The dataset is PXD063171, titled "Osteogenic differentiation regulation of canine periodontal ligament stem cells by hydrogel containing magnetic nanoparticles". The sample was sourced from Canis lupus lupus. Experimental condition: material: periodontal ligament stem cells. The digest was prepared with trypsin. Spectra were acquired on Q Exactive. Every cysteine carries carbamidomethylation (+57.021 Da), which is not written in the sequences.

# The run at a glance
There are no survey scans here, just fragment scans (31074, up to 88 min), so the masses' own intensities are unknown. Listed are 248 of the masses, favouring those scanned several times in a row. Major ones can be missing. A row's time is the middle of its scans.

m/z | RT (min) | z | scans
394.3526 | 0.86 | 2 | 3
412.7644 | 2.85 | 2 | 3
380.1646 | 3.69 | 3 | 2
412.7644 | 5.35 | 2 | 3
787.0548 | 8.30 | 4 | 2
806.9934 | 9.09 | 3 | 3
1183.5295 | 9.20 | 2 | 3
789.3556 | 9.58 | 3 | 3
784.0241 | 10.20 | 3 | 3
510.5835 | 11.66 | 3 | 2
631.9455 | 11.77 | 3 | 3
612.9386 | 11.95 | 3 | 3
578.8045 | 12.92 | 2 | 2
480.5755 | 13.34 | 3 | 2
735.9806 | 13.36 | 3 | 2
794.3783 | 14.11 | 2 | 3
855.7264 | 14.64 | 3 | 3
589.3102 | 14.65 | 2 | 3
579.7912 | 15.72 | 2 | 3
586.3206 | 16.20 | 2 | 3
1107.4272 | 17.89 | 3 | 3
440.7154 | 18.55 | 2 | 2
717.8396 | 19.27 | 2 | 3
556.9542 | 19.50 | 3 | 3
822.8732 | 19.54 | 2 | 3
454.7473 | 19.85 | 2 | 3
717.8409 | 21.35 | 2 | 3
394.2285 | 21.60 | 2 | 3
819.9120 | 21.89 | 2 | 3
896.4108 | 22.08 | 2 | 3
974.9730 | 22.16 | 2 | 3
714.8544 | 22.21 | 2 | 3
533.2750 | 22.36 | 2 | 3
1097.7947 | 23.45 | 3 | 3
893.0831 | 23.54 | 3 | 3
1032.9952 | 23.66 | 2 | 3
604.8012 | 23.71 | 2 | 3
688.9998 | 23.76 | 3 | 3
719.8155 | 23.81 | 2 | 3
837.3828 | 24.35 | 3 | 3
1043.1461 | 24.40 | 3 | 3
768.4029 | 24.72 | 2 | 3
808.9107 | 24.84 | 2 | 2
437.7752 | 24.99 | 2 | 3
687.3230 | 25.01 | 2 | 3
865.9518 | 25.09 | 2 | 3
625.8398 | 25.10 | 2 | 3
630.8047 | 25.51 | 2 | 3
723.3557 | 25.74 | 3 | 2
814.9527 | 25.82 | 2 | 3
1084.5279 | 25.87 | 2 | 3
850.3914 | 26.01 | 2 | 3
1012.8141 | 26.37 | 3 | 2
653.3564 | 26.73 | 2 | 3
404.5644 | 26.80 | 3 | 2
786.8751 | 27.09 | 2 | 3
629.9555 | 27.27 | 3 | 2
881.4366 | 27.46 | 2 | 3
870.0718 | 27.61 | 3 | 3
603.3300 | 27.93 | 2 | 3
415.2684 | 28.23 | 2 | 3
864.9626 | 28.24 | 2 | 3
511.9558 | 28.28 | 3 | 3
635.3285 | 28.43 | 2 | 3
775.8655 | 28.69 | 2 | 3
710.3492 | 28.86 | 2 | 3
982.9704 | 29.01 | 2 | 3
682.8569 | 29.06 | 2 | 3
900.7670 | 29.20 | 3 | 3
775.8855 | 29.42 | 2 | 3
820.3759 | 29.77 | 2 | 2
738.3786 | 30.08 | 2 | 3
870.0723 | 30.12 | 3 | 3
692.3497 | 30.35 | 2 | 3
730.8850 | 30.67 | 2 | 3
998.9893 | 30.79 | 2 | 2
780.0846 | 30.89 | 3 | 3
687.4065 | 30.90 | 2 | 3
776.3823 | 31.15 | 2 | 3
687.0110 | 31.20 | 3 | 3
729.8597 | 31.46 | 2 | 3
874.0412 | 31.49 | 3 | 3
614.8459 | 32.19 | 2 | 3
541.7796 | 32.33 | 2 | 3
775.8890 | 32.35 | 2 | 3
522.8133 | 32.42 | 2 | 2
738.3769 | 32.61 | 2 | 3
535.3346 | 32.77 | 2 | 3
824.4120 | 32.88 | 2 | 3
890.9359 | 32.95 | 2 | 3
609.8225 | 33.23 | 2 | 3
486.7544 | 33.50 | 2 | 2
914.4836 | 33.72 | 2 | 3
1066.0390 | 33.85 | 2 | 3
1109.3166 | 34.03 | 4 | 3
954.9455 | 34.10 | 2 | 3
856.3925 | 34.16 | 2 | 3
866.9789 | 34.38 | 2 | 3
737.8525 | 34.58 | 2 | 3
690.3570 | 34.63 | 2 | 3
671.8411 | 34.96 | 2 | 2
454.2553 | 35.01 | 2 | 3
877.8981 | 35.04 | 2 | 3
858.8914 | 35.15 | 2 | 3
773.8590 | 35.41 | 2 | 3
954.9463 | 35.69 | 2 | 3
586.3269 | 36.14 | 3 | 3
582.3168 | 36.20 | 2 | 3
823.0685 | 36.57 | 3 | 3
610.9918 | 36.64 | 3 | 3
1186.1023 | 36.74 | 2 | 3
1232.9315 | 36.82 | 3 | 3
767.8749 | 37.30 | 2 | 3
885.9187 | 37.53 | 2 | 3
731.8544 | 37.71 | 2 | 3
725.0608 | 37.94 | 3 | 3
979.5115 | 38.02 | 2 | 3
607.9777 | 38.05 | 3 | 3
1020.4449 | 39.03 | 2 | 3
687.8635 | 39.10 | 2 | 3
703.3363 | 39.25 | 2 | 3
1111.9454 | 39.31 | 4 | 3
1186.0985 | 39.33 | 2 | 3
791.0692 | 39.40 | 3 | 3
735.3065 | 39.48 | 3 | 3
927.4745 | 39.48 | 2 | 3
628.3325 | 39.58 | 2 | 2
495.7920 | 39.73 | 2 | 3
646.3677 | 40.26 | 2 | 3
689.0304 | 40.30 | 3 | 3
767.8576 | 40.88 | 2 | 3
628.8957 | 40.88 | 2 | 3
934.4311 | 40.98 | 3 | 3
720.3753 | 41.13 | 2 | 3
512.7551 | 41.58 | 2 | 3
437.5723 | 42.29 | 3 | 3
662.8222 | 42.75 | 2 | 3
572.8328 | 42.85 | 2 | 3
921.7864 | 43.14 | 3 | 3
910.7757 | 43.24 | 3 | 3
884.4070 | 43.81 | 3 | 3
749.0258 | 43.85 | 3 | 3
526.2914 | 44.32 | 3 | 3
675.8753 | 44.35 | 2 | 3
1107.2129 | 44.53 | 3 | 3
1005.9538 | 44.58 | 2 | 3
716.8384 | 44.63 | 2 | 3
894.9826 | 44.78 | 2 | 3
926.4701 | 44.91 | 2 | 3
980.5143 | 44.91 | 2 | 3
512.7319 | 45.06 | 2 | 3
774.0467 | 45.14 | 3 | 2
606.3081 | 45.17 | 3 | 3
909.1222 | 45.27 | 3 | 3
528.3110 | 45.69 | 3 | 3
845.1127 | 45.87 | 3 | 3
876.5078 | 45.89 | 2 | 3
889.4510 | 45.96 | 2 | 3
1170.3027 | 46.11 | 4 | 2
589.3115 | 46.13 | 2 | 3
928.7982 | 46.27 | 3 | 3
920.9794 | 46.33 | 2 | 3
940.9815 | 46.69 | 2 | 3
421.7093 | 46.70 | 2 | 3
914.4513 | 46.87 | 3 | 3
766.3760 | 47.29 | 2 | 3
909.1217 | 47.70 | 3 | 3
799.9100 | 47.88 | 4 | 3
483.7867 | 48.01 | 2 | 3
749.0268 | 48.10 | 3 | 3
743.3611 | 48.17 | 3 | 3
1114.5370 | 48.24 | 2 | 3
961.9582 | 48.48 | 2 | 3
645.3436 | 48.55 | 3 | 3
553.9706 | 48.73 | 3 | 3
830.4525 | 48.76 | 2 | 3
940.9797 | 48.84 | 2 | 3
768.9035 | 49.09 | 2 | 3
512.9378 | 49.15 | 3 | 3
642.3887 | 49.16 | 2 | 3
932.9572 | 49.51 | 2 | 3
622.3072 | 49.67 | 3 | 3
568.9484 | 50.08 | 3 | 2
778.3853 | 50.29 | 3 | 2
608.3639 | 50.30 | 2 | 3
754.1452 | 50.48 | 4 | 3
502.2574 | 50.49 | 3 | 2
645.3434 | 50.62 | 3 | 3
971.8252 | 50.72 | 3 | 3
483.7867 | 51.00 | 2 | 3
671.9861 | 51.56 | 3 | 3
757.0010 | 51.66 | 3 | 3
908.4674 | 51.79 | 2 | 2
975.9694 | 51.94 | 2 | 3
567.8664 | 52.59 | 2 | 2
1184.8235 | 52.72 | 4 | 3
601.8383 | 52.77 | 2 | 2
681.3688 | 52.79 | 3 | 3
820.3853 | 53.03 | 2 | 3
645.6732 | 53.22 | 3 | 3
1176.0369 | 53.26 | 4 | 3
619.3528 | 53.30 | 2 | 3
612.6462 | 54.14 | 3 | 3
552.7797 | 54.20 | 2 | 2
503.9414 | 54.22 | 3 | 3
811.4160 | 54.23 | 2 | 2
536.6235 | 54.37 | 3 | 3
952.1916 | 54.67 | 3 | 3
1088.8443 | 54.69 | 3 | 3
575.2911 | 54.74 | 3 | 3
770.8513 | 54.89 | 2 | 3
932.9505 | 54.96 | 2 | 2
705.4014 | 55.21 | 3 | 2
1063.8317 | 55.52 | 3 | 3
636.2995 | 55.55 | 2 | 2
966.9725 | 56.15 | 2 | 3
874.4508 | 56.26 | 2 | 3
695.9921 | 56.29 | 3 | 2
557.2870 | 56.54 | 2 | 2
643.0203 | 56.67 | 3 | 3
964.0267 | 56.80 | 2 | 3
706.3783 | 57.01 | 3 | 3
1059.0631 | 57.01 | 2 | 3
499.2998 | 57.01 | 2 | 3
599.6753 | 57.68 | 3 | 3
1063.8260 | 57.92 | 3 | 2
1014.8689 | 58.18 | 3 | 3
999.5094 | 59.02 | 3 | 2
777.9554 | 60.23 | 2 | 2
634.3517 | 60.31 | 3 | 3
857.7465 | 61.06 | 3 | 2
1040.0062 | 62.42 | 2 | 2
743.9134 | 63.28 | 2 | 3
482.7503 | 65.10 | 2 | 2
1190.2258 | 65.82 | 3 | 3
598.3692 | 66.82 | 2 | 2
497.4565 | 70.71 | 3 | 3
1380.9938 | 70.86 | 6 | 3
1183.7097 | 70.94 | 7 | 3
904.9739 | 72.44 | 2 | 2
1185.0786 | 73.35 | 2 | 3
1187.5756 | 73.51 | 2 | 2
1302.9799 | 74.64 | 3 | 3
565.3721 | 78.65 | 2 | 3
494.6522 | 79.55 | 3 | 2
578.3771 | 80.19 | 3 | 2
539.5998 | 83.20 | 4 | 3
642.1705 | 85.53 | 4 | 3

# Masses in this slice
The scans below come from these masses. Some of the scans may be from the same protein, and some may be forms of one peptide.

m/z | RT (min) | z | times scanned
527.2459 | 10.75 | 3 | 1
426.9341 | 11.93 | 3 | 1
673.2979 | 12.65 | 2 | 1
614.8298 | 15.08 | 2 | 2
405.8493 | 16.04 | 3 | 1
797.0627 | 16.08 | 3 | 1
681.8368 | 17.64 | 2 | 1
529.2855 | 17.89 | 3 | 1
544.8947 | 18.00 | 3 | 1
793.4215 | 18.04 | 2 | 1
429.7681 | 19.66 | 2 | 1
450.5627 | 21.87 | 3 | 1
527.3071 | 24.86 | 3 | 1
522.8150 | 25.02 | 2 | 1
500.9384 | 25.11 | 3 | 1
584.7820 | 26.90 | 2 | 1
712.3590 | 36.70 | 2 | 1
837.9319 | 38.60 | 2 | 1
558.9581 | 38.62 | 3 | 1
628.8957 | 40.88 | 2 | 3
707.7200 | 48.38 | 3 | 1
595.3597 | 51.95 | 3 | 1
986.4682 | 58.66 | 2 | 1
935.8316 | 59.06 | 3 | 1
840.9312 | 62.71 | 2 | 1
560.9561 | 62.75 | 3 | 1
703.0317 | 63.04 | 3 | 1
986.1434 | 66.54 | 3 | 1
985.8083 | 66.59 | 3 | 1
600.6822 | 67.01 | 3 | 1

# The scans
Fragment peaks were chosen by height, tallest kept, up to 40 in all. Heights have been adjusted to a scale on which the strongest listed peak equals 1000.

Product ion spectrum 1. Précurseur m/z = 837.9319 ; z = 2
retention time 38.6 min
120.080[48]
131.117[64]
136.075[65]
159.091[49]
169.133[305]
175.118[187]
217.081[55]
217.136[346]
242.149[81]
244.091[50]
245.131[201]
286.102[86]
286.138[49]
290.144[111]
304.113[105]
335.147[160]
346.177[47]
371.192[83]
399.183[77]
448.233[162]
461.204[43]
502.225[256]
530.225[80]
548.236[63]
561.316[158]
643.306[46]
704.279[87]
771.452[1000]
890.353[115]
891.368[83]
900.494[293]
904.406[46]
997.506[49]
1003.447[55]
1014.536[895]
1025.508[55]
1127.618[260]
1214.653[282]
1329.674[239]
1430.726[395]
What each peak is: [(175.118, "y1"), (217.081, "int. TD"), (217.136, "a2"), (244.091, "int. NE"), (245.131, "b2"), (286.102, "int. TDS-H2O"), (304.113, "int. TDS"), (335.147, "y2"), (346.177, "b3"), (448.233, "y3"), (461.204, "b4"), (530.225, "b5-H2O"), (548.236, "b5"), (561.316, "y4"), (643.306, "b6-H2O"), (771.452, "y6"), (900.494, "y7"), (904.406, "b8"), (997.506, "y8-NH3"), (1014.536, "y8"), (1127.618, "y9"), (1214.653, "y10"), (1329.674, "y11"), (1430.726, "y12")]
Peptide candidates: {"LMTDSINEPILLCR": "firm"}
From: Asparagine--tRNA ligase, cytoplasmic (NARS1, A0A8C0QJQ3)
Probable second peptide in the scan: LQEVPHEGPMCDLLWSDPDDR (3+), giving b2 242.149, y2 290.144, b3 371.192, y4 502.225, y6 704.279, y8 1003.447

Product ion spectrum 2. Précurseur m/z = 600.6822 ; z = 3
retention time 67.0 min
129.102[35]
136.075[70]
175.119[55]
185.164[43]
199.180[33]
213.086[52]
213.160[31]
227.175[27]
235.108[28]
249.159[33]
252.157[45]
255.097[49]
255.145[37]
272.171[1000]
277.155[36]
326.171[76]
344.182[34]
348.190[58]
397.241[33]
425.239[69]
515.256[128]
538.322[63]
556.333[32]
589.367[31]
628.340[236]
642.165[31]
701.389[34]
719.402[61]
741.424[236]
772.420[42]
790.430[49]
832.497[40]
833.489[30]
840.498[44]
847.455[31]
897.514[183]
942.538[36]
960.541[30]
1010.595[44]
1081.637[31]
What each peak is: [(136.075, "immonium Y"), (175.119, "y1"), (185.164, "int. LV-CO"), (199.180, "int. IL-CO"), (213.086, "b2-H2O"), (213.160, "int. LV"), (227.175, "int. IL"), (235.108, "int. YA"), (249.159, "int. LY-CO"), (255.145, "y2-NH3"), (272.171, "y2"), (277.155, "int. LY"), (326.171, "b3-H2O"), (344.182, "b3"), (348.190, "int. LYA"), (425.239, "b4-H2O"), (515.256, "y4"), (538.322, "b5-H2O"), (556.333, "b5"), (628.340, "y5"), (701.389, "b6-H2O"), (719.402, "b6"), (741.424, "y6"), (772.420, "b7-H2O"), (790.430, "b7"), (840.498, "y7"), (897.514, "y8"), (960.541, "b9"), (1010.595, "y9"), (1081.637, "y10")]
Peptide candidates: {"ETLVLYALGVILQDPR": "firm"}
From: Cytochrome P450 family 20 subfamily A member 1 (CYP20A1, A0A8I3NX01)

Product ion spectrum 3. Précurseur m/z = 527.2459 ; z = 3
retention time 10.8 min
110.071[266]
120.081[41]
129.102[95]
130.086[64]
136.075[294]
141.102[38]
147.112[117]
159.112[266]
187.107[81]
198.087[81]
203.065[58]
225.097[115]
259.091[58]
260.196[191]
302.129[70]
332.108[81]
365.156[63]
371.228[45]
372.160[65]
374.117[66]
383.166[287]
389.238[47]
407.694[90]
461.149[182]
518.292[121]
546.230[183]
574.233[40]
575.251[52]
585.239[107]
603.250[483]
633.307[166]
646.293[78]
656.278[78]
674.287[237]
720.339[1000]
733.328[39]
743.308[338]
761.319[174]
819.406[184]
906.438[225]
What each peak is: [(110.071, "immonium H"), (129.102, "y1-H2O"), (130.086, "y1-NH3"), (136.075, "immonium Y"), (147.112, "y1"), (159.112, "int. SV-CO"), (187.107, "int. SV"), (203.065, "int. SD"), (225.097, "b2"), (259.091, "int. EE"), (260.196, "y2"), (302.129, "b6++"), (332.108, "int. SDE"), (365.156, "b4-H2O"), (371.228, "y3-H2O"), (372.160, "b8-H2O++"), (374.117, "int. DEE"), (383.166, "b4"), (389.238, "y3"), (461.149, "int. SDEE"), (546.230, "b5"), (575.251, "a6"), (585.239, "b6-H2O"), (603.250, "b6"), (633.307, "y5"), (646.293, "a7"), (656.278, "b7-H2O"), (674.287, "b7"), (720.339, "y6"), (733.328, "a8"), (743.308, "b8-H2O"), (761.319, "b8"), (819.406, "y7"), (906.438, "y8")]
Peptide candidates: {"HSSAYGASVSDEELK": "firm"}
From: Coiled-coil-helix-coiled-coil-helix domain containing 3 (A0A8C0QBI7)

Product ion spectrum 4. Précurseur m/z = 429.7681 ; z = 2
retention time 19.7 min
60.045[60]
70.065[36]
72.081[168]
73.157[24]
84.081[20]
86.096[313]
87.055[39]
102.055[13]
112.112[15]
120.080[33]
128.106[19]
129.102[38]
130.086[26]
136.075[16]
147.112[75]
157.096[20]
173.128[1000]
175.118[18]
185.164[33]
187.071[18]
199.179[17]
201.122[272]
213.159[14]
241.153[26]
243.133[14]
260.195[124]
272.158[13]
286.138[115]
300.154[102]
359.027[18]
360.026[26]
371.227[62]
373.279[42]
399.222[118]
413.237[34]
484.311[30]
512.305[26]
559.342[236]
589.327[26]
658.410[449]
What each peak is: [(60.045, "a1"), (72.081, "immonium V"), (84.081, "immonium K-NH3"), (86.096, "immonium L/I"), (102.055, "immonium E"), (129.102, "y1-H2O"), (130.086, "y1-NH3"), (147.112, "y1"), (157.096, "int. VG"), (173.128, "a2"), (185.164, "int. LV-CO"), (187.071, "int. GE"), (201.122, "b2"), (213.159, "int. LV"), (243.133, "int. EI"), (260.195, "y2"), (286.138, "int. VGE"), (300.154, "int. GEI"), (373.279, "y3"), (399.222, "int. LVGE"), (413.237, "int. GEII"), (484.311, "y4-H2O"), (559.342, "y5"), (658.410, "y6")]
Peptide candidates: {"SLVGEIIK": "firm"}
From: Nucleoside diphosphate kinase A (NME1, Q50KA9)

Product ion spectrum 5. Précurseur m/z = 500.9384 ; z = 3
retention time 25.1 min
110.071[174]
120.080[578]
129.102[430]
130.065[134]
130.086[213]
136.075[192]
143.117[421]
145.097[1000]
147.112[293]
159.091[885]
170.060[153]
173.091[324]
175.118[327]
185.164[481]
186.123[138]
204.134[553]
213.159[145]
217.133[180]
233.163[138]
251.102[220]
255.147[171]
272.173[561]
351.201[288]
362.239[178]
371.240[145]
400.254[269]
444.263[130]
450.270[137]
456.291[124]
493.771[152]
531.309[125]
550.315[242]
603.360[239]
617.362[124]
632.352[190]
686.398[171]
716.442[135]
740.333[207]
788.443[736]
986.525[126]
What each peak is: no ion series assigned
Peptide candidates: unknown

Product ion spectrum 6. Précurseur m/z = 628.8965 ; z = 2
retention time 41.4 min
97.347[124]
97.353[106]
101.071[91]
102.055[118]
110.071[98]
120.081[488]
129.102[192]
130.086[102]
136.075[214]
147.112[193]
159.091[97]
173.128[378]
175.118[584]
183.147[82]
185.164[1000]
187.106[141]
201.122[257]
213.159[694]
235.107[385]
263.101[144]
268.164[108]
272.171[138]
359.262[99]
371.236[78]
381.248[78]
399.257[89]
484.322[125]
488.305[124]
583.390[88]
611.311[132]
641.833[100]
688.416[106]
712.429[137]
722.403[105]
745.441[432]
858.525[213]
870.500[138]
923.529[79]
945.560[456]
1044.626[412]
What each peak is: [(102.055, "immonium E"), (129.102, "y1-H2O"), (130.086, "y1-NH3"), (147.112, "y1"), (173.128, "int. SL-CO"), (185.164, "a2"), (187.106, "int. VS"), (201.122, "int. SL"), (213.159, "b2"), (359.262, "y3"), (381.248, "b4-H2O"), (399.257, "b4"), (488.305, "y4"), (688.416, "y6"), (745.441, "y7"), (858.525, "y8"), (945.560, "y9"), (1044.626, "y10")]
Peptide candidates: {"LVVSLGTVEVLK": "firm"}
From: Cytochrome P450 family 20 subfamily A member 1 (CYP20A1, A0A8I3NX01)

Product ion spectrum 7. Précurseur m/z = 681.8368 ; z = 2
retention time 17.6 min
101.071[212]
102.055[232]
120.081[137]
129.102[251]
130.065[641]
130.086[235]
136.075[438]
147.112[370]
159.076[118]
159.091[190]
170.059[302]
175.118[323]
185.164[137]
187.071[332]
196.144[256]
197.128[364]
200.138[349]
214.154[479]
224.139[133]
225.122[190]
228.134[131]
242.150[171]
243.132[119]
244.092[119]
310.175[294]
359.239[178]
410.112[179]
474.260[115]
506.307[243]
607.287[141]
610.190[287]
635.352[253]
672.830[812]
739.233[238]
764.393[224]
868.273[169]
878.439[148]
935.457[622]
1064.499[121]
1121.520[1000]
What each peak is: [(101.071, "a1"), (102.055, "immonium E"), (120.081, "immonium F"), (159.076, "int. GE-CO"), (175.118, "y1"), (187.071, "int. GE"), (214.154, "a2"), (224.139, "b2-H2O"), (225.122, "b2-NH3"), (242.150, "b2"), (244.092, "int. NE"), (359.239, "y3"), (506.307, "y4"), (635.352, "y5"), (672.830, "precursor-H2O++"), (764.393, "y6"), (878.439, "y7"), (935.457, "y8"), (1064.499, "y9"), (1121.520, "y10")]
Peptide candidates: {"QLGEGNEEFALR": "firm"}
From: Lipid droplet-regulating VLDL assembly factor AUP1 (AUP1, A0A8C0NSL0)

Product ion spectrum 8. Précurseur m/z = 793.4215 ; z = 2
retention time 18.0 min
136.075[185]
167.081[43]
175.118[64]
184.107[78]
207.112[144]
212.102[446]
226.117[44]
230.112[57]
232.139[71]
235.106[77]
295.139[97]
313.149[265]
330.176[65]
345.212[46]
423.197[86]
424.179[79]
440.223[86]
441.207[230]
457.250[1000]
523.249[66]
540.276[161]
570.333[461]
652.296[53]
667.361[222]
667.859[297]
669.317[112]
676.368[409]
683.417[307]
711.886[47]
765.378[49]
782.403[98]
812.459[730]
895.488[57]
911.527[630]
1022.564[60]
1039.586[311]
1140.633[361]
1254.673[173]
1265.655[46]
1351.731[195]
What each peak is: [(136.075, "immonium Y"), (175.118, "y1"), (184.107, "int. PN-CO"), (207.112, "a2"), (212.102, "int. PN"), (226.117, "int. PQ"), (230.112, "int. TQ"), (232.139, "y2"), (235.106, "b2"), (295.139, "int. PNT-H2O"), (313.149, "int. PNT"), (440.223, "y4-NH3"), (441.207, "int. PNTQ"), (457.250, "y4"), (540.276, "int. PNTQV"), (570.333, "y5"), (667.361, "y12-H2O++"), (667.859, "y12-NH3++"), (669.317, "int. PNTQVE"), (676.368, "y12++"), (683.417, "y6"), (711.886, "y13++"), (812.459, "y7"), (911.527, "y8"), (1022.564, "y9-NH3"), (1039.586, "y9"), (1140.633, "y10"), (1254.673, "y11"), (1351.731, "y12")]
Peptide candidates: {"YAPNTQVEILPQGR": "firm"}
From: Macrophage-capping protein (A0A8C0RYB0)

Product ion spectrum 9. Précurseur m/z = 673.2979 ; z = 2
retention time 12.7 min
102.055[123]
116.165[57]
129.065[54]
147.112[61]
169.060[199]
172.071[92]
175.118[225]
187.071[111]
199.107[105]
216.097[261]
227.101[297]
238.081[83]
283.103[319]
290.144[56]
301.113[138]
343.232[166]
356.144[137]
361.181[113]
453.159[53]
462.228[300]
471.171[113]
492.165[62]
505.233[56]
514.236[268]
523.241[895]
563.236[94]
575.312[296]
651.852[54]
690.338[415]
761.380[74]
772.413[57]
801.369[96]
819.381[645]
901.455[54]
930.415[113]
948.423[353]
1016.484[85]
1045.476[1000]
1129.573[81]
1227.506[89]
What each peak is: [(102.055, "a1"), (169.060, "b2-H2O"), (172.071, "int. GN"), (175.118, "y1"), (187.071, "b2"), (199.107, "int. PE-CO"), (227.101, "int. PE"), (283.103, "b3-H2O"), (290.144, "y2"), (301.113, "b3"), (356.144, "int. PEE"), (361.181, "y3"), (462.228, "y4"), (471.171, "int. PEED"), (514.236, "y9-H2O++"), (523.241, "y9++"), (575.312, "y5"), (690.338, "y6"), (801.369, "y7-H2O"), (819.381, "y7"), (930.415, "y8-H2O"), (948.423, "y8"), (1045.476, "y9")]
Peptide candidates: {"EGNPEEDLTADR": "firm"}
From: Macrophage-capping protein (A0A8C0RYB0)

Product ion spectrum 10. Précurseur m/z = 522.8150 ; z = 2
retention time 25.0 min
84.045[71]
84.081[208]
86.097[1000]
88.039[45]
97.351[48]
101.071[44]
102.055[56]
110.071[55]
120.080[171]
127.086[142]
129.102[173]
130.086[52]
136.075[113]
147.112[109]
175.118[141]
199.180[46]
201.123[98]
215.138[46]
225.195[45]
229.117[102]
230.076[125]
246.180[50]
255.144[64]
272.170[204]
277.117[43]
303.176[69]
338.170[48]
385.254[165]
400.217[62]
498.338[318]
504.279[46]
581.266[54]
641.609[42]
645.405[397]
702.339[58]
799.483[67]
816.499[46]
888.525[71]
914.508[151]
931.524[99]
What each peak is: [(86.097, "immonium L/I"), (88.039, "immonium D"), (120.080, "immonium F"), (175.118, "y1"), (201.123, "a2"), (229.117, "b2"), (255.144, "y2-NH3"), (272.170, "y2"), (385.254, "y3"), (400.217, "b3"), (498.338, "y4"), (645.405, "y5"), (799.483, "y6-NH3"), (816.499, "y6"), (914.508, "y7-NH3"), (931.524, "y7")]
Peptide candidates: {"IDK[Carbamyl]FIIPR": "good"}
From: Cytochrome P450 family 20 subfamily A member 1 (CYP20A1, A0A8I3NX01)

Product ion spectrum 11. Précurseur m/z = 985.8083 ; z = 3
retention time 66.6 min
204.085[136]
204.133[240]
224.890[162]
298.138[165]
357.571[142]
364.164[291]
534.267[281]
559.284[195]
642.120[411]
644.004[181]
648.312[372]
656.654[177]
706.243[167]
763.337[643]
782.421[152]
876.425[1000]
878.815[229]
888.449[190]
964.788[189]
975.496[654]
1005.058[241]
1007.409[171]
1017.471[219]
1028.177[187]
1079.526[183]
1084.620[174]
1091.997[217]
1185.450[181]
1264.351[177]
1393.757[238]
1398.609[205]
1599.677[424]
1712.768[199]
What each peak is: [(204.133, "y2"), (364.164, "y3"), (534.267, "y5"), (648.312, "y6"), (763.337, "y7"), (876.425, "y8"), (888.449, "b9"), (975.496, "y9"), (1017.471, "b10"), (1599.677, "y14"), (1712.768, "y15")]
Peptide candidates: {"VADSSPFALELLLSDDCFVLDNGLCGK": "good"}
From: Macrophage-capping protein (A0A8C0RYB0)

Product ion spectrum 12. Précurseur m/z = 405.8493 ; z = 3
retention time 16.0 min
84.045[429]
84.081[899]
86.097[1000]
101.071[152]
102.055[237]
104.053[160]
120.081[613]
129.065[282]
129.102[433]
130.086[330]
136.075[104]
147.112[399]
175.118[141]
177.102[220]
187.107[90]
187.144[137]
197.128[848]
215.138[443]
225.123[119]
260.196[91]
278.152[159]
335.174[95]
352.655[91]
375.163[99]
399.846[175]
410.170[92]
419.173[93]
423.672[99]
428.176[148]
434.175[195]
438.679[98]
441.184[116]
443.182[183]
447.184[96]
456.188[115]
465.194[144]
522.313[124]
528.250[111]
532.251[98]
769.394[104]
What each peak is: no ion series assigned
Peptide candidates: no confident match

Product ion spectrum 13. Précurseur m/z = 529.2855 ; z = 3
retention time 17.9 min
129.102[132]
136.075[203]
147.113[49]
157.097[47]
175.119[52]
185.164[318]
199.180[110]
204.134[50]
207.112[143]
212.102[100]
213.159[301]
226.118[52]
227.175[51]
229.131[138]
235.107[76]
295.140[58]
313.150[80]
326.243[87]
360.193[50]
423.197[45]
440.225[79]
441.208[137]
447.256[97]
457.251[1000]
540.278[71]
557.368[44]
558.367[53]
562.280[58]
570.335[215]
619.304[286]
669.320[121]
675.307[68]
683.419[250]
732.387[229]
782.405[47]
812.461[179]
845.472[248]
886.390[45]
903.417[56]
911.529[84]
Same neutral mass as scan 8, at another charge and at about the same time. Recurring here: scan 8's b2, y1, y4, y5, y6, y7 and y8.
What each peak is: [(136.075, "immonium Y"), (175.119, "y1"), (199.180, "int. IL-CO"), (207.112, "a2"), (212.102, "int. PN"), (226.118, "int. PQ"), (227.175, "int. IL"), (229.131, "y4++"), (235.107, "b2"), (295.140, "int. PNT-H2O"), (313.150, "int. PNT"), (440.225, "y4-NH3"), (441.208, "int. PNTQ"), (457.251, "y4"), (540.278, "int. PNTQV"), (570.335, "y5"), (669.320, "int. PNTQVE"), (675.307, "b6"), (683.419, "y6"), (812.461, "y7"), (886.390, "b8-NH3"), (903.417, "b8"), (911.529, "y8")]
Peptide candidates: {"YAPNTQVEILPQGR": "firm"}
From: Macrophage-capping protein (A0A8C0RYB0)

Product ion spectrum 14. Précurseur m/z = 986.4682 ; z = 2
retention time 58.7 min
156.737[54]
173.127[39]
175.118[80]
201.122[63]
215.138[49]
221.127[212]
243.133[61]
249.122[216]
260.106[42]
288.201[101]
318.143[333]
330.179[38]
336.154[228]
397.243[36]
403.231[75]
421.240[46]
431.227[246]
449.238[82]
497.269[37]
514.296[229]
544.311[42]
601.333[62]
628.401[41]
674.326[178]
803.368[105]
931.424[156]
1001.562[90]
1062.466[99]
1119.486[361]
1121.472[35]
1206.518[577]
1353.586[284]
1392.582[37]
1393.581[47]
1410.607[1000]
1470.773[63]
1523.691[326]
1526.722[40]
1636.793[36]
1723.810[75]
What each peak is: [(173.127, "int. SL-CO"), (175.118, "y1"), (201.122, "int. SL"), (215.138, "int. EL-CO"), (221.127, "a2"), (243.133, "int. EL"), (249.122, "b2"), (260.106, "int. MQ"), (288.201, "y2"), (318.143, "b3-H2O"), (336.154, "b3"), (421.240, "a4"), (431.227, "b4-H2O"), (449.238, "b4"), (497.269, "y4-NH3"), (514.296, "y4"), (544.311, "b5-H2O"), (601.333, "b6-H2O"), (674.326, "y5"), (803.368, "y6"), (931.424, "y7"), (1062.466, "y8"), (1119.486, "y9"), (1206.518, "y10"), (1353.586, "y11"), (1393.581, "y12-NH3"), (1410.607, "y12"), (1523.691, "y13"), (1723.810, "y15")]
Peptide candidates: {"TFSLLGFSGMQECPELR": "firm"}
From: Cytochrome P450 family 20 subfamily A member 1 (CYP20A1, A0A8I3NX01)

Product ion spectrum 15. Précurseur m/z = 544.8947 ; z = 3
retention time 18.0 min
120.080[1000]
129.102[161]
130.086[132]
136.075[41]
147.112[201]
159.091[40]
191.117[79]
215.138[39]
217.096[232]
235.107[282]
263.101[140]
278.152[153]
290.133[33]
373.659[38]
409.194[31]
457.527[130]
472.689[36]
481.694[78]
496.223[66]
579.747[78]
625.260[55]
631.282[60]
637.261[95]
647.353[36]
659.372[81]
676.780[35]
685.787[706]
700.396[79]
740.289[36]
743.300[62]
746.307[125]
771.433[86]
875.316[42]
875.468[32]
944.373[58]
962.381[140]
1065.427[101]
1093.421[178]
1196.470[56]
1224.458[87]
What each peak is: [(120.080, "immonium F"), (129.102, "y1-H2O"), (130.086, "y1-NH3"), (147.112, "y1"), (235.107, "a2"), (263.101, "b2"), (278.152, "y2"), (409.194, "y3"), (457.527, "y11+++"), (496.223, "y4"), (579.747, "y9++"), (625.260, "y5"), (631.282, "b5"), (637.261, "y10++"), (676.780, "y11-H2O++"), (685.787, "y11++"), (740.289, "y6"), (743.300, "y12++"), (746.307, "int. PDRFDD")]
Peptide candidates: {"FDPDRFDDESMMK": "firm"}
From: Cytochrome P450 family 20 subfamily A member 1 (CYP20A1, A0A8I3NX01)

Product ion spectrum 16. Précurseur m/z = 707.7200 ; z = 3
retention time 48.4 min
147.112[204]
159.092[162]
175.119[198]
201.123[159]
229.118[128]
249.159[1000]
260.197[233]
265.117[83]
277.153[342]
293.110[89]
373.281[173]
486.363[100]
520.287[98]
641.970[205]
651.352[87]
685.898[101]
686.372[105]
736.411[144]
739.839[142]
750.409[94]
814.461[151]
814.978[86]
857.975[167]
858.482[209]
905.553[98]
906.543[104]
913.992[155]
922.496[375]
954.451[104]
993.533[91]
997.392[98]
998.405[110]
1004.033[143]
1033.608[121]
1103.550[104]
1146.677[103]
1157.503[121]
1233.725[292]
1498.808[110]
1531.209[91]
What each peak is: [(147.112, "y1"), (201.123, "int. VT"), (249.159, "a2"), (260.197, "y2"), (265.117, "int. YE-CO"), (277.153, "b2"), (293.110, "int. YE"), (373.281, "y3"), (486.363, "y4"), (685.898, "y12++"), (736.411, "y13++"), (814.461, "y15++"), (857.975, "y16++"), (858.482, "y16++ 13C"), (905.553, "y8"), (913.992, "y17-NH3++"), (922.496, "y17++"), (1004.033, "y18++"), (1033.608, "y9"), (1146.677, "y10"), (1233.725, "y11")]
Peptide candidates: {"LYESGVTHSLQSNFALLLK via the M+1 peak": "firm"}
From: Cytochrome P450 family 20 subfamily A member 1 (CYP20A1, A0A8I3NX01)

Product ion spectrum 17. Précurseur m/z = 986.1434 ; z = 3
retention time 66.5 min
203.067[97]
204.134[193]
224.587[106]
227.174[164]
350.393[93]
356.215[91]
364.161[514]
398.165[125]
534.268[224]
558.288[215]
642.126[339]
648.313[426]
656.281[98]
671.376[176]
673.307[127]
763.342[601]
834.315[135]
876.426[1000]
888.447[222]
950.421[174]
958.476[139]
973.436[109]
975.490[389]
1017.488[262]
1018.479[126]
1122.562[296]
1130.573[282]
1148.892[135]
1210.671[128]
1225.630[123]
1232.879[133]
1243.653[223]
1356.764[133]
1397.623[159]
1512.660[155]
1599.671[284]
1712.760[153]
What each peak is: [(203.067, "int. DS"), (204.134, "y2"), (227.174, "int. LL"), (364.161, "y3"), (534.268, "y5"), (648.313, "y6"), (671.376, "int. PFALEL"), (763.342, "y7"), (876.426, "y8"), (888.447, "b9"), (958.476, "y9-NH3"), (975.490, "y9"), (1017.488, "b10"), (1122.562, "y10"), (1130.573, "b11"), (1243.653, "b12"), (1397.623, "y12"), (1512.660, "y13"), (1599.671, "y14"), (1712.760, "y15")]
Peptide candidates: {"VADSSPFALELLLSDDCFVLDNGLCGK via the M+1 peak": "firm"}
From: Macrophage-capping protein (A0A8C0RYB0)

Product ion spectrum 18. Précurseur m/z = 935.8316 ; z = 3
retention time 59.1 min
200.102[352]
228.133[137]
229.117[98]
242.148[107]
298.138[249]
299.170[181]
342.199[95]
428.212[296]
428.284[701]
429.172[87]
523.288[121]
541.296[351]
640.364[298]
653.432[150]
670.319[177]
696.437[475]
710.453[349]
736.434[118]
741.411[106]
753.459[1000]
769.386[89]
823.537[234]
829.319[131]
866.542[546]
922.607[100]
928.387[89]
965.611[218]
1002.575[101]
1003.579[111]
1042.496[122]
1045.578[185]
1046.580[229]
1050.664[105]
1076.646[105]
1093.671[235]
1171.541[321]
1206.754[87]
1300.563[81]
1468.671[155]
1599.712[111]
What each peak is: [(200.102, "b2"), (228.133, "int. QV"), (229.117, "int. VE"), (242.148, "int. IQ"), (298.138, "int. EPA"), (299.170, "b3"), (342.199, "int. VEI"), (428.212, "b4"), (428.284, "y4"), (523.288, "b5-H2O"), (541.296, "b5"), (640.364, "b6"), (670.319, "int. PAEMIQ"), (696.437, "y6"), (736.434, "y7-NH3"), (741.411, "b7"), (753.459, "y7"), (866.542, "y8"), (965.611, "y9"), (1042.496, "b10"), (1076.646, "y10-NH3"), (1093.671, "y10"), (1171.541, "b11"), (1206.754, "y11"), (1468.671, "b14"), (1599.712, "b15")]
Peptide candidates: {"AQVEIVTDGEEPAEMIQVLGPK[Carbamyl]PALK": "good"}
From: Macrophage-capping protein (A0A8C0RYB0)

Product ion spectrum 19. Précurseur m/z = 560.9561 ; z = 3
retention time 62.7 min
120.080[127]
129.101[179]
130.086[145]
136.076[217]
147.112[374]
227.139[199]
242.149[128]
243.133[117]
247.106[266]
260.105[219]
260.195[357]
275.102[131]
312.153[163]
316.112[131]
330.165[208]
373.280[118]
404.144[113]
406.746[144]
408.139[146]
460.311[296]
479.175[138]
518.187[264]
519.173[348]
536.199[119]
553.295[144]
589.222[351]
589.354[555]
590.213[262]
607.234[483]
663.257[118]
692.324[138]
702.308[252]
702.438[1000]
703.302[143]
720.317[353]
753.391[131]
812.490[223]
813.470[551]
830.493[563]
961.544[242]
What each peak is: [(129.101, "y1-H2O"), (130.086, "y1-NH3"), (136.076, "immonium Y"), (147.112, "y1"), (242.149, "int. QL"), (243.133, "int. LE"), (260.105, "int. MQ"), (260.195, "y2"), (275.102, "b2-NH3"), (312.153, "int. LES-H2O"), (316.112, "int. EDA"), (330.165, "int. LES"), (373.280, "y3"), (404.144, "b3-NH3"), (406.746, "y7-H2O++"), (408.139, "int. YED"), (460.311, "y4"), (479.175, "int. YEDA"), (518.187, "b4-H2O"), (519.173, "b4-NH3"), (536.199, "b4"), (589.222, "b5-H2O"), (589.354, "y5"), (590.213, "b5-NH3"), (607.234, "b5"), (692.324, "a6"), (702.308, "b6-H2O"), (702.438, "y6"), (720.317, "b6"), (812.490, "y7-H2O"), (813.470, "y7-NH3"), (830.493, "y7"), (961.544, "y8")]
Peptide candidates: {"QYEDALMQLESILK": "firm"}
From: Cytochrome P450 family 20 subfamily A member 1 (CYP20A1, A0A8I3NX01)

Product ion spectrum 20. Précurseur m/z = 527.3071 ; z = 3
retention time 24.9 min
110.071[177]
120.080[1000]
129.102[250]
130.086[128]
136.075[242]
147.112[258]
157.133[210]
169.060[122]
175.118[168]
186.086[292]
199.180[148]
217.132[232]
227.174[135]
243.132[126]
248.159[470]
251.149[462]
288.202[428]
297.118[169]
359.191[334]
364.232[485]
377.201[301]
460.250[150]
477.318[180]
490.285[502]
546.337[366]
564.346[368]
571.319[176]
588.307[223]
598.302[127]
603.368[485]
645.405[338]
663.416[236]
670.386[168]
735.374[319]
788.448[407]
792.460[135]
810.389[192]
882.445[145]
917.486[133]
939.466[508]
What each peak is: [(110.071, "immonium H"), (129.102, "y1-H2O"), (130.086, "y1-NH3"), (147.112, "y1"), (186.086, "int. GQ"), (199.180, "int. LL-CO"), (227.174, "int. LL"), (243.132, "int. IE"), (248.159, "y2"), (251.149, "b2"), (359.191, "y3-H2O"), (364.232, "b3"), (377.201, "y3"), (477.318, "b4"), (490.285, "y4"), (546.337, "b5-H2O"), (564.346, "b5"), (603.368, "y5"), (645.405, "b6-H2O"), (663.416, "b6"), (788.448, "y7"), (792.460, "b7"), (917.486, "y8")]
Peptide candidates: {"LHLLSVEGQLIETK": "firm"}
From: Cytochrome P450 family 20 subfamily A member 1 (CYP20A1, A0A8I3NX01)
Probable second peptide in the scan: IGFFQGDIR (2+), giving y1 175.118, y2 288.202, y4 460.250, y5 588.307, y6 735.374, y7 882.445, y8 939.466

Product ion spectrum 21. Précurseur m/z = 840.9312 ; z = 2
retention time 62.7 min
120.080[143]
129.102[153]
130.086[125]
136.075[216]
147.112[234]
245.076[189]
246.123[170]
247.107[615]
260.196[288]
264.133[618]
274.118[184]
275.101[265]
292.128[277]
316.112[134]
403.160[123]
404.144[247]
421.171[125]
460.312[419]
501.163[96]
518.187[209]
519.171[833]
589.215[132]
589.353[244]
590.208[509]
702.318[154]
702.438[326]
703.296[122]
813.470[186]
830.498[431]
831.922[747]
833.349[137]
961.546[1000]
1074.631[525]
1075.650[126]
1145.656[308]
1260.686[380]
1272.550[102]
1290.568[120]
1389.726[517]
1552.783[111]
Same neutral mass as scan 19, at another charge and at about the same time. The peaks in common include scan 19's y1, y2, y4, y5, y6 and y7.
What each peak is: [(129.102, "y1-H2O"), (130.086, "y1-NH3"), (136.075, "immonium Y"), (147.112, "y1"), (245.076, "int. ED"), (260.196, "y2"), (264.133, "a2"), (274.118, "b2-H2O"), (275.101, "b2-NH3"), (292.128, "b2"), (316.112, "int. EDA"), (403.160, "b3-H2O"), (404.144, "b3-NH3"), (421.171, "b3"), (460.312, "y4"), (518.187, "b4-H2O"), (519.171, "b4-NH3"), (589.353, "y5"), (590.208, "b5-NH3"), (702.438, "y6"), (703.296, "b6-NH3"), (813.470, "y7-NH3"), (830.498, "y7"), (831.922, "precursor-H2O++"), (833.349, "b7-H2O"), (1145.656, "y10"), (1260.686, "y11"), (1290.568, "b11-H2O"), (1389.726, "y12"), (1552.783, "y13")]
Peptide candidates: {"QYEDALMQLESILK": "firm"}
From: Cytochrome P450 family 20 subfamily A member 1 (CYP20A1, A0A8I3NX01)

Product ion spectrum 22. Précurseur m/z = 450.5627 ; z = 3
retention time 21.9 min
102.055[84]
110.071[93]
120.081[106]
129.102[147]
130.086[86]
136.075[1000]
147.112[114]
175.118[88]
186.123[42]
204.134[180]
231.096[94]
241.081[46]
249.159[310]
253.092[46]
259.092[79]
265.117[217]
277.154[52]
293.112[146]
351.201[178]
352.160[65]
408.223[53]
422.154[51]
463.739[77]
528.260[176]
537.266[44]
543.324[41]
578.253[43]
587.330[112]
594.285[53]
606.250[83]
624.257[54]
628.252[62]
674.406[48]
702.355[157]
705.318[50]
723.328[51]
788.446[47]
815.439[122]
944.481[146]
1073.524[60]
What each peak is: [(102.055, "immonium E"), (110.071, "immonium H"), (120.081, "immonium F"), (129.102, "y1-H2O"), (130.086, "y1-NH3"), (136.075, "immonium Y"), (147.112, "y1"), (186.123, "y2-H2O"), (204.134, "y2"), (231.096, "int. EE-CO"), (241.081, "int. EE-H2O"), (249.159, "a2"), (253.092, "int. DH"), (259.092, "int. EE"), (265.117, "int. YE-CO"), (277.154, "b2"), (293.112, "int. YE"), (351.201, "y3"), (352.160, "int. DHV"), (408.223, "y7++"), (422.154, "int. YEE"), (463.739, "y8-H2O++"), (528.260, "y9-H2O++"), (537.266, "y9++"), (587.330, "y5"), (702.355, "y6"), (815.439, "y7"), (944.481, "y8"), (1073.524, "y9")]
Peptide candidates: {"LYEEIDHVFGK": "firm"}
From: Cytochrome P450 family 20 subfamily A member 1 (CYP20A1, A0A8I3NX01)

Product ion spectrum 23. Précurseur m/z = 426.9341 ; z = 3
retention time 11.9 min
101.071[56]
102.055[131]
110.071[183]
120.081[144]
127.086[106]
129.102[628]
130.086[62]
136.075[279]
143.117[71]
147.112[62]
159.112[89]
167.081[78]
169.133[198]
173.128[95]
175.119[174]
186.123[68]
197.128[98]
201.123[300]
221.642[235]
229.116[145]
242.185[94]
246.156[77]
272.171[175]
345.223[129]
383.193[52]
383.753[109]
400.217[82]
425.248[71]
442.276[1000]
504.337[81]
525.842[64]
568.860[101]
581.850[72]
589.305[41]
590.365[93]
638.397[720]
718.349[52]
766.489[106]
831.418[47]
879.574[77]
What each peak is: [(102.055, "immonium E"), (169.133, "int. PV-CO"), (175.119, "y1"), (197.128, "int. PV"), (201.123, "a2"), (221.642, "y4++"), (229.116, "b2"), (242.185, "int. LK"), (246.156, "y2"), (345.223, "y3"), (383.193, "b3-NH3"), (383.753, "y7++"), (400.217, "b3"), (425.248, "y4-NH3"), (442.276, "y4"), (525.842, "y9++"), (581.850, "y10-NH3++"), (590.365, "y10++"), (638.397, "y6"), (766.489, "y7"), (879.574, "y8")]
Peptide candidates: {"VEK[Carbamyl]LKPVPVAR": "good"}
From: Macrophage-capping protein (A0A8C0RYB0)

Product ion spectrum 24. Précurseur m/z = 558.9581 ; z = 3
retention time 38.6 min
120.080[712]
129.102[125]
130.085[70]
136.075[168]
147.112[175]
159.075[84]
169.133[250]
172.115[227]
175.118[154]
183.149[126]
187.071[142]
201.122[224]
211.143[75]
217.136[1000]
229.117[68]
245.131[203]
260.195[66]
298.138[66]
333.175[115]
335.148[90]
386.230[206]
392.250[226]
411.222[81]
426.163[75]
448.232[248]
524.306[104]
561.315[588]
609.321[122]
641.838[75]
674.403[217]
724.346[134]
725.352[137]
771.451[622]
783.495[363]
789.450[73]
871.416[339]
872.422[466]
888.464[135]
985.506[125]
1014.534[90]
The same neutral mass as scan 1, at another charge and at about the same time. The peaks in common include scan 1's b2, y1, y2, y3, y4, y6 and y8.
What each peak is: [(175.118, "y1"), (217.136, "a2"), (245.131, "b2"), (335.148, "y2"), (386.230, "y6++"), (448.232, "y3"), (561.315, "y4"), (674.403, "y5"), (771.451, "y6"), (1014.534, "y8")]
Peptide candidates: {"LMTDSINEPILLCR": "firm"}
From: Asparagine--tRNA ligase, cytoplasmic (NARS1, A0A8C0QJQ3)

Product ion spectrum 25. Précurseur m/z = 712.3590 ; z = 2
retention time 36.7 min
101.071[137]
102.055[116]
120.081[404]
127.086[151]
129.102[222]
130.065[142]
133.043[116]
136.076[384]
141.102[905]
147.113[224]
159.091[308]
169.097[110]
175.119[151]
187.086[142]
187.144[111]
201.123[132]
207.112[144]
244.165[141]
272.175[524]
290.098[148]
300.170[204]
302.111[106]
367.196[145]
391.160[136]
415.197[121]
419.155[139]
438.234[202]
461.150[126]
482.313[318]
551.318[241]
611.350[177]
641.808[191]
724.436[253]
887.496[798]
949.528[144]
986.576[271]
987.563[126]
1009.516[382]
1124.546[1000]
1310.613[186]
What each peak is: [(102.055, "immonium E"), (129.102, "y1-H2O"), (136.076, "immonium Y"), (147.113, "y1"), (159.091, "immonium W"), (272.175, "a2"), (300.170, "b2"), (367.196, "y3"), (415.197, "b3"), (438.234, "y4"), (461.150, "int. DSEE"), (551.318, "y5"), (1009.516, "y9"), (1124.546, "y10"), (1310.613, "y11")]
Peptide candidates: {"IWDSEEILAGYK": "firm"}
From: Asparagine--tRNA ligase, cytoplasmic (NARS1, A0A8C0QJQ3)

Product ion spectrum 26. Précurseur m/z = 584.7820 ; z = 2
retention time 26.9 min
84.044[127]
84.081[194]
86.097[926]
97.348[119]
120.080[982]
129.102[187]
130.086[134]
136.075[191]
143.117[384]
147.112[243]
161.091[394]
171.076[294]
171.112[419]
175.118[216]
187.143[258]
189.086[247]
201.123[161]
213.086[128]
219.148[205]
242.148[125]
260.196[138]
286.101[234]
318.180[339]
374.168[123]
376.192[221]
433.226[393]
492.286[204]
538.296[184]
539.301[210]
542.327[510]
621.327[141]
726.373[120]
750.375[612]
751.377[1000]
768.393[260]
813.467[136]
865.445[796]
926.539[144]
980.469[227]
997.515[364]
What each peak is: [(84.044, "immonium E-H2O"), (84.081, "immonium K-NH3"), (86.097, "immonium L/I"), (120.080, "immonium F"), (129.102, "y1-H2O"), (130.086, "y1-NH3"), (147.112, "y1"), (161.091, "a2"), (171.076, "b2-H2O"), (189.086, "b2"), (213.086, "int. DP"), (260.196, "y2"), (286.101, "b3-H2O"), (374.168, "int. PFE"), (433.226, "y7++"), (492.286, "y4"), (621.327, "y5"), (768.393, "y6"), (865.445, "y7"), (980.469, "y8")]
Peptide candidates: {"TSDPFETMLK": "firm"}
From: Cytochrome P450 family 20 subfamily A member 1 (CYP20A1, A0A8I3NX01)

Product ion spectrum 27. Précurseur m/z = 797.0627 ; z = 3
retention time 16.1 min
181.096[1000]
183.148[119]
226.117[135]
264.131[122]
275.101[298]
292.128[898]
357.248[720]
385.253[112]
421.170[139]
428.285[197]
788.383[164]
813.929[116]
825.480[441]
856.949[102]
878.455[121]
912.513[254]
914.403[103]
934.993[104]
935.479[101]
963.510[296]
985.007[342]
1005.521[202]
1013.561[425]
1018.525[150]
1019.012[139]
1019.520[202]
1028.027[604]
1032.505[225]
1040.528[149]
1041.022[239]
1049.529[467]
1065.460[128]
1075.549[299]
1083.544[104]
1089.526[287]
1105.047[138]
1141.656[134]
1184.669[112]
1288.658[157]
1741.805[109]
What each peak is: [(226.117, "int. PGA"), (264.131, "a2"), (275.101, "b2-NH3"), (292.128, "b2"), (357.248, "y3"), (421.170, "b3"), (428.285, "y4"), (813.929, "y16++"), (825.480, "y9"), (878.455, "y17++"), (912.513, "y10"), (985.007, "y20++"), (1013.561, "y11"), (1040.528, "y21-H2O++"), (1041.022, "y21-NH3++"), (1049.529, "y21++"), (1105.047, "y22-NH3++"), (1184.669, "y12")]
Peptide candidates: {"YQEGGVESAFHK[Carbamyl]TSPGATAAPIK": "speculative"}
From: Macrophage-capping protein (A0A8C0RYB0), if the peptide is right

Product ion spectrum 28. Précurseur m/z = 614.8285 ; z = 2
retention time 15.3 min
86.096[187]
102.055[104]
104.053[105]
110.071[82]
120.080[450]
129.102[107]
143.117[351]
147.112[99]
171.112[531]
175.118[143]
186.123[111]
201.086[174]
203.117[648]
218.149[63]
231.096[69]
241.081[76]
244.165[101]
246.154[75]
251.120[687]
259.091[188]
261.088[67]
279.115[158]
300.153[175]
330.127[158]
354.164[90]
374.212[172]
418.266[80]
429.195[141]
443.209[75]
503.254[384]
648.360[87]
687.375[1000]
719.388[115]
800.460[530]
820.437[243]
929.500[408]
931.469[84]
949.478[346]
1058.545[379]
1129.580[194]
What each peak is: [(86.096, "immonium L/I"), (102.055, "immonium E"), (143.117, "a2"), (171.112, "b2"), (175.118, "y1"), (201.086, "int. AE"), (231.096, "int. EE-CO"), (241.081, "int. EE-H2O"), (246.154, "y2"), (259.091, "int. EE"), (300.153, "b3"), (330.127, "int. AEE"), (374.212, "y3"), (429.195, "b4"), (443.209, "int. AEEL"), (503.254, "y4"), (687.375, "y6"), (800.460, "y7"), (929.500, "y8"), (1058.545, "y9"), (1129.580, "y10")]
Peptide candidates: {"VAEELALEQAR": "firm"}
From: Coiled-coil-helix-coiled-coil-helix domain containing 3 (A0A8C0QBI7)

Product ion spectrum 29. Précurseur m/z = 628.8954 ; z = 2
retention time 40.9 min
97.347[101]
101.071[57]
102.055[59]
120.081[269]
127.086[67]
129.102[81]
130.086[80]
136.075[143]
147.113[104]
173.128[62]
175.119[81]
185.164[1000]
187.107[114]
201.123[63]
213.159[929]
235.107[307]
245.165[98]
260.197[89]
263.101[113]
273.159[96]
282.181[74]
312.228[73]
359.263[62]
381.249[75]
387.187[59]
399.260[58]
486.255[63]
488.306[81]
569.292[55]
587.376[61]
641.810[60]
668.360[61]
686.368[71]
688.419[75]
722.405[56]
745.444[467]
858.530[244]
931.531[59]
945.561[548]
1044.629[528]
Same precursor as scan 6. Shared peaks include that scan's y1, y3, y4, y6, y7, y8, y9 and y10.
What each peak is: [(102.055, "immonium E"), (129.102, "y1-H2O"), (130.086, "y1-NH3"), (147.113, "y1"), (173.128, "int. SL-CO"), (185.164, "a2"), (187.107, "int. VS"), (201.123, "int. SL"), (213.159, "b2"), (260.197, "y2"), (312.228, "b3"), (359.263, "y3"), (381.249, "b4-H2O"), (387.187, "int. GTVE"), (399.260, "b4"), (488.306, "y4"), (587.376, "y5"), (688.419, "y6"), (745.444, "y7"), (858.530, "y8"), (945.561, "y9"), (1044.629, "y10")]
Peptide candidates: {"LVVSLGTVEVLK": "firm"}
From: Cytochrome P450 family 20 subfamily A member 1 (CYP20A1, A0A8I3NX01)

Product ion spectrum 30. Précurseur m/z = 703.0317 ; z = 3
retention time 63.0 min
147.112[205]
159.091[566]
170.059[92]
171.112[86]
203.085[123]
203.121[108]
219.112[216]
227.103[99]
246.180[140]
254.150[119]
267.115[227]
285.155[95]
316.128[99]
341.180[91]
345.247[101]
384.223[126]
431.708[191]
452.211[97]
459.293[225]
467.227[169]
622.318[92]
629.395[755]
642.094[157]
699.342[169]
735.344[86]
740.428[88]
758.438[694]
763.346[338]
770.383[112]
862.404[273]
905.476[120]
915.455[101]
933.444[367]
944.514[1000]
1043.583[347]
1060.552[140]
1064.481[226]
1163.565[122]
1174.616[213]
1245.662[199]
What each peak is: [(147.112, "y1"), (159.091, "immonium W"), (171.112, "int. VA"), (203.085, "int. AM"), (246.180, "y2"), (254.150, "int. GPV"), (267.115, "a2"), (285.155, "int. GLN"), (316.128, "int. WE"), (341.180, "int. SGPV"), (345.247, "y3"), (384.223, "int. GLNV"), (459.293, "y4"), (629.395, "y6"), (735.344, "a7"), (740.428, "y7-H2O"), (758.438, "y7"), (763.346, "b7"), (862.404, "b8"), (933.444, "b9"), (944.514, "y8"), (1043.583, "y9"), (1064.481, "b10"), (1163.565, "b11"), (1174.616, "y10"), (1245.662, "y11")]
Peptide candidates: {"YMQSGPVVAMVWEGLNVVK": "firm"}
From: Nucleoside diphosphate kinase A (NME1, Q50KA9)

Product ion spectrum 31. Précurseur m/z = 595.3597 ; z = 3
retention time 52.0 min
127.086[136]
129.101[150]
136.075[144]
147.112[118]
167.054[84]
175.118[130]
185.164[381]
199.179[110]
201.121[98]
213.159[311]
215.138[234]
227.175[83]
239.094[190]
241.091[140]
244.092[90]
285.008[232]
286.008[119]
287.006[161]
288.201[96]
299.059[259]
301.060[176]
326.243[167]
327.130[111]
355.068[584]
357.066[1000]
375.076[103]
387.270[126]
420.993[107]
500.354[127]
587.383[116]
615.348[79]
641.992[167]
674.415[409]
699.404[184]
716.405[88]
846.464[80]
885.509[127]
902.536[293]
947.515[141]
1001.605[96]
What each peak is: no ion series assigned
Peptide candidates: unidentified

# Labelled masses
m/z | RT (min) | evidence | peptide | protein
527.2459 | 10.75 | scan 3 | HSSAYGASVSDEELK | Coiled-coil-helix-coiled-coil-helix domain containing 3 (A0A8C0QBI7)
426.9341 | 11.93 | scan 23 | VEK[Carbamyl]LKPVPVAR | Macrophage-capping protein (A0A8C0RYB0)
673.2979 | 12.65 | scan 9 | EGNPEEDLTADR | Macrophage-capping protein (A0A8C0RYB0)
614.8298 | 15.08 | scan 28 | VAEELALEQAR | Coiled-coil-helix-coiled-coil-helix domain containing 3 (A0A8C0QBI7)
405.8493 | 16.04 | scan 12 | unassigned | -
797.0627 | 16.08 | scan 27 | YQEGGVESAFHK[Carbamyl]TSPGATAAPIK (only a guess) | Macrophage-capping protein (A0A8C0RYB0), if the peptide is right
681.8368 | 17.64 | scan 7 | QLGEGNEEFALR | AUP1
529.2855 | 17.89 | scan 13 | YAPNTQVEILPQGR | Macrophage-capping protein (A0A8C0RYB0)
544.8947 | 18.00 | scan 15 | FDPDRFDDESMMK | CYP20A1
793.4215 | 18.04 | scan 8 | YAPNTQVEILPQGR | Macrophage-capping protein (A0A8C0RYB0)
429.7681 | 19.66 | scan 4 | SLVGEIIK | NME1
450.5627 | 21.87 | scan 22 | LYEEIDHVFGK | CYP20A1
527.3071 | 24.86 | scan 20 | LHLLSVEGQLIETK | CYP20A1
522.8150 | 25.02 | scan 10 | IDK[Carbamyl]FIIPR | CYP20A1
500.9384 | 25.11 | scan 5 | unassigned | -
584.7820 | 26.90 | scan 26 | TSDPFETMLK | CYP20A1
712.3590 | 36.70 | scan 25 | IWDSEEILAGYK | NARS1
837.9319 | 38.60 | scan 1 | LMTDSINEPILLCR | NARS1
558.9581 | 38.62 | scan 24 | LMTDSINEPILLCR | NARS1
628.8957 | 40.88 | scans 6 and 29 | LVVSLGTVEVLK | CYP20A1
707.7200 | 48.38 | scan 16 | LYESGVTHSLQSNFALLLK via the M+1 peak | CYP20A1
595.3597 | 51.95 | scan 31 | unassigned | -
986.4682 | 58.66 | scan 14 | TFSLLGFSGMQECPELR | CYP20A1
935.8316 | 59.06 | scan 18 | AQVEIVTDGEEPAEMIQVLGPK[Carbamyl]PALK | Macrophage-capping protein (A0A8C0RYB0)
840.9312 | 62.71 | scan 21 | QYEDALMQLESILK | CYP20A1
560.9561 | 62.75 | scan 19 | QYEDALMQLESILK | CYP20A1
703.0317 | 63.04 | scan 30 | YMQSGPVVAMVWEGLNVVK | NME1
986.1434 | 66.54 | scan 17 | VADSSPFALELLLSDDCFVLDNGLCGK via the M+1 peak | Macrophage-capping protein (A0A8C0RYB0)
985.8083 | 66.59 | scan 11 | VADSSPFALELLLSDDCFVLDNGLCGK | Macrophage-capping protein (A0A8C0RYB0)
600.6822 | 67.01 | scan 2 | ETLVLYALGVILQDPR | CYP20A1

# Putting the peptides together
- Scans 1, 24 and 25: 2 peptides of Asparagine--tRNA ligase, cytoplasmic (NARS1, A0A8C0QJQ3). These scans cover residues 437-450 and 490-501 of its 559 residues.
- Scans 2, 6, 10, 14, 15, 16, 19, 20, 21, 22, 26 and 29: 10 peptides of Cytochrome P450 family 20 subfamily A member 1 (CYP20A1, A0A8I3NX01). These scans cover residues 77-88, 96-105, 126-144, 223-236, 302-312, 353-376, 384-413 and 430-443 of its 462 residues.
- Scans 3 and 28: 2 peptides of Coiled-coil-helix-coiled-coil-helix domain containing 3 (A0A8C0QBI7). These scans cover residues 49-63 and 66-76 of its 283 residues.
- Scans 4 and 30: 2 peptides of Nucleoside diphosphate kinase A (NME1, Q50KA9). These scans cover residues 19-26 and 67-85 of its 152 residues.
- Scans 8, 9, 11, 13, 17, 18 and 23: 5 peptides of Macrophage-capping protein (A0A8C0RYB0). These scans cover residues 97-107, 304-341, 364-390 and 420-433 of its 446 residues. Scan 27 may belong here too.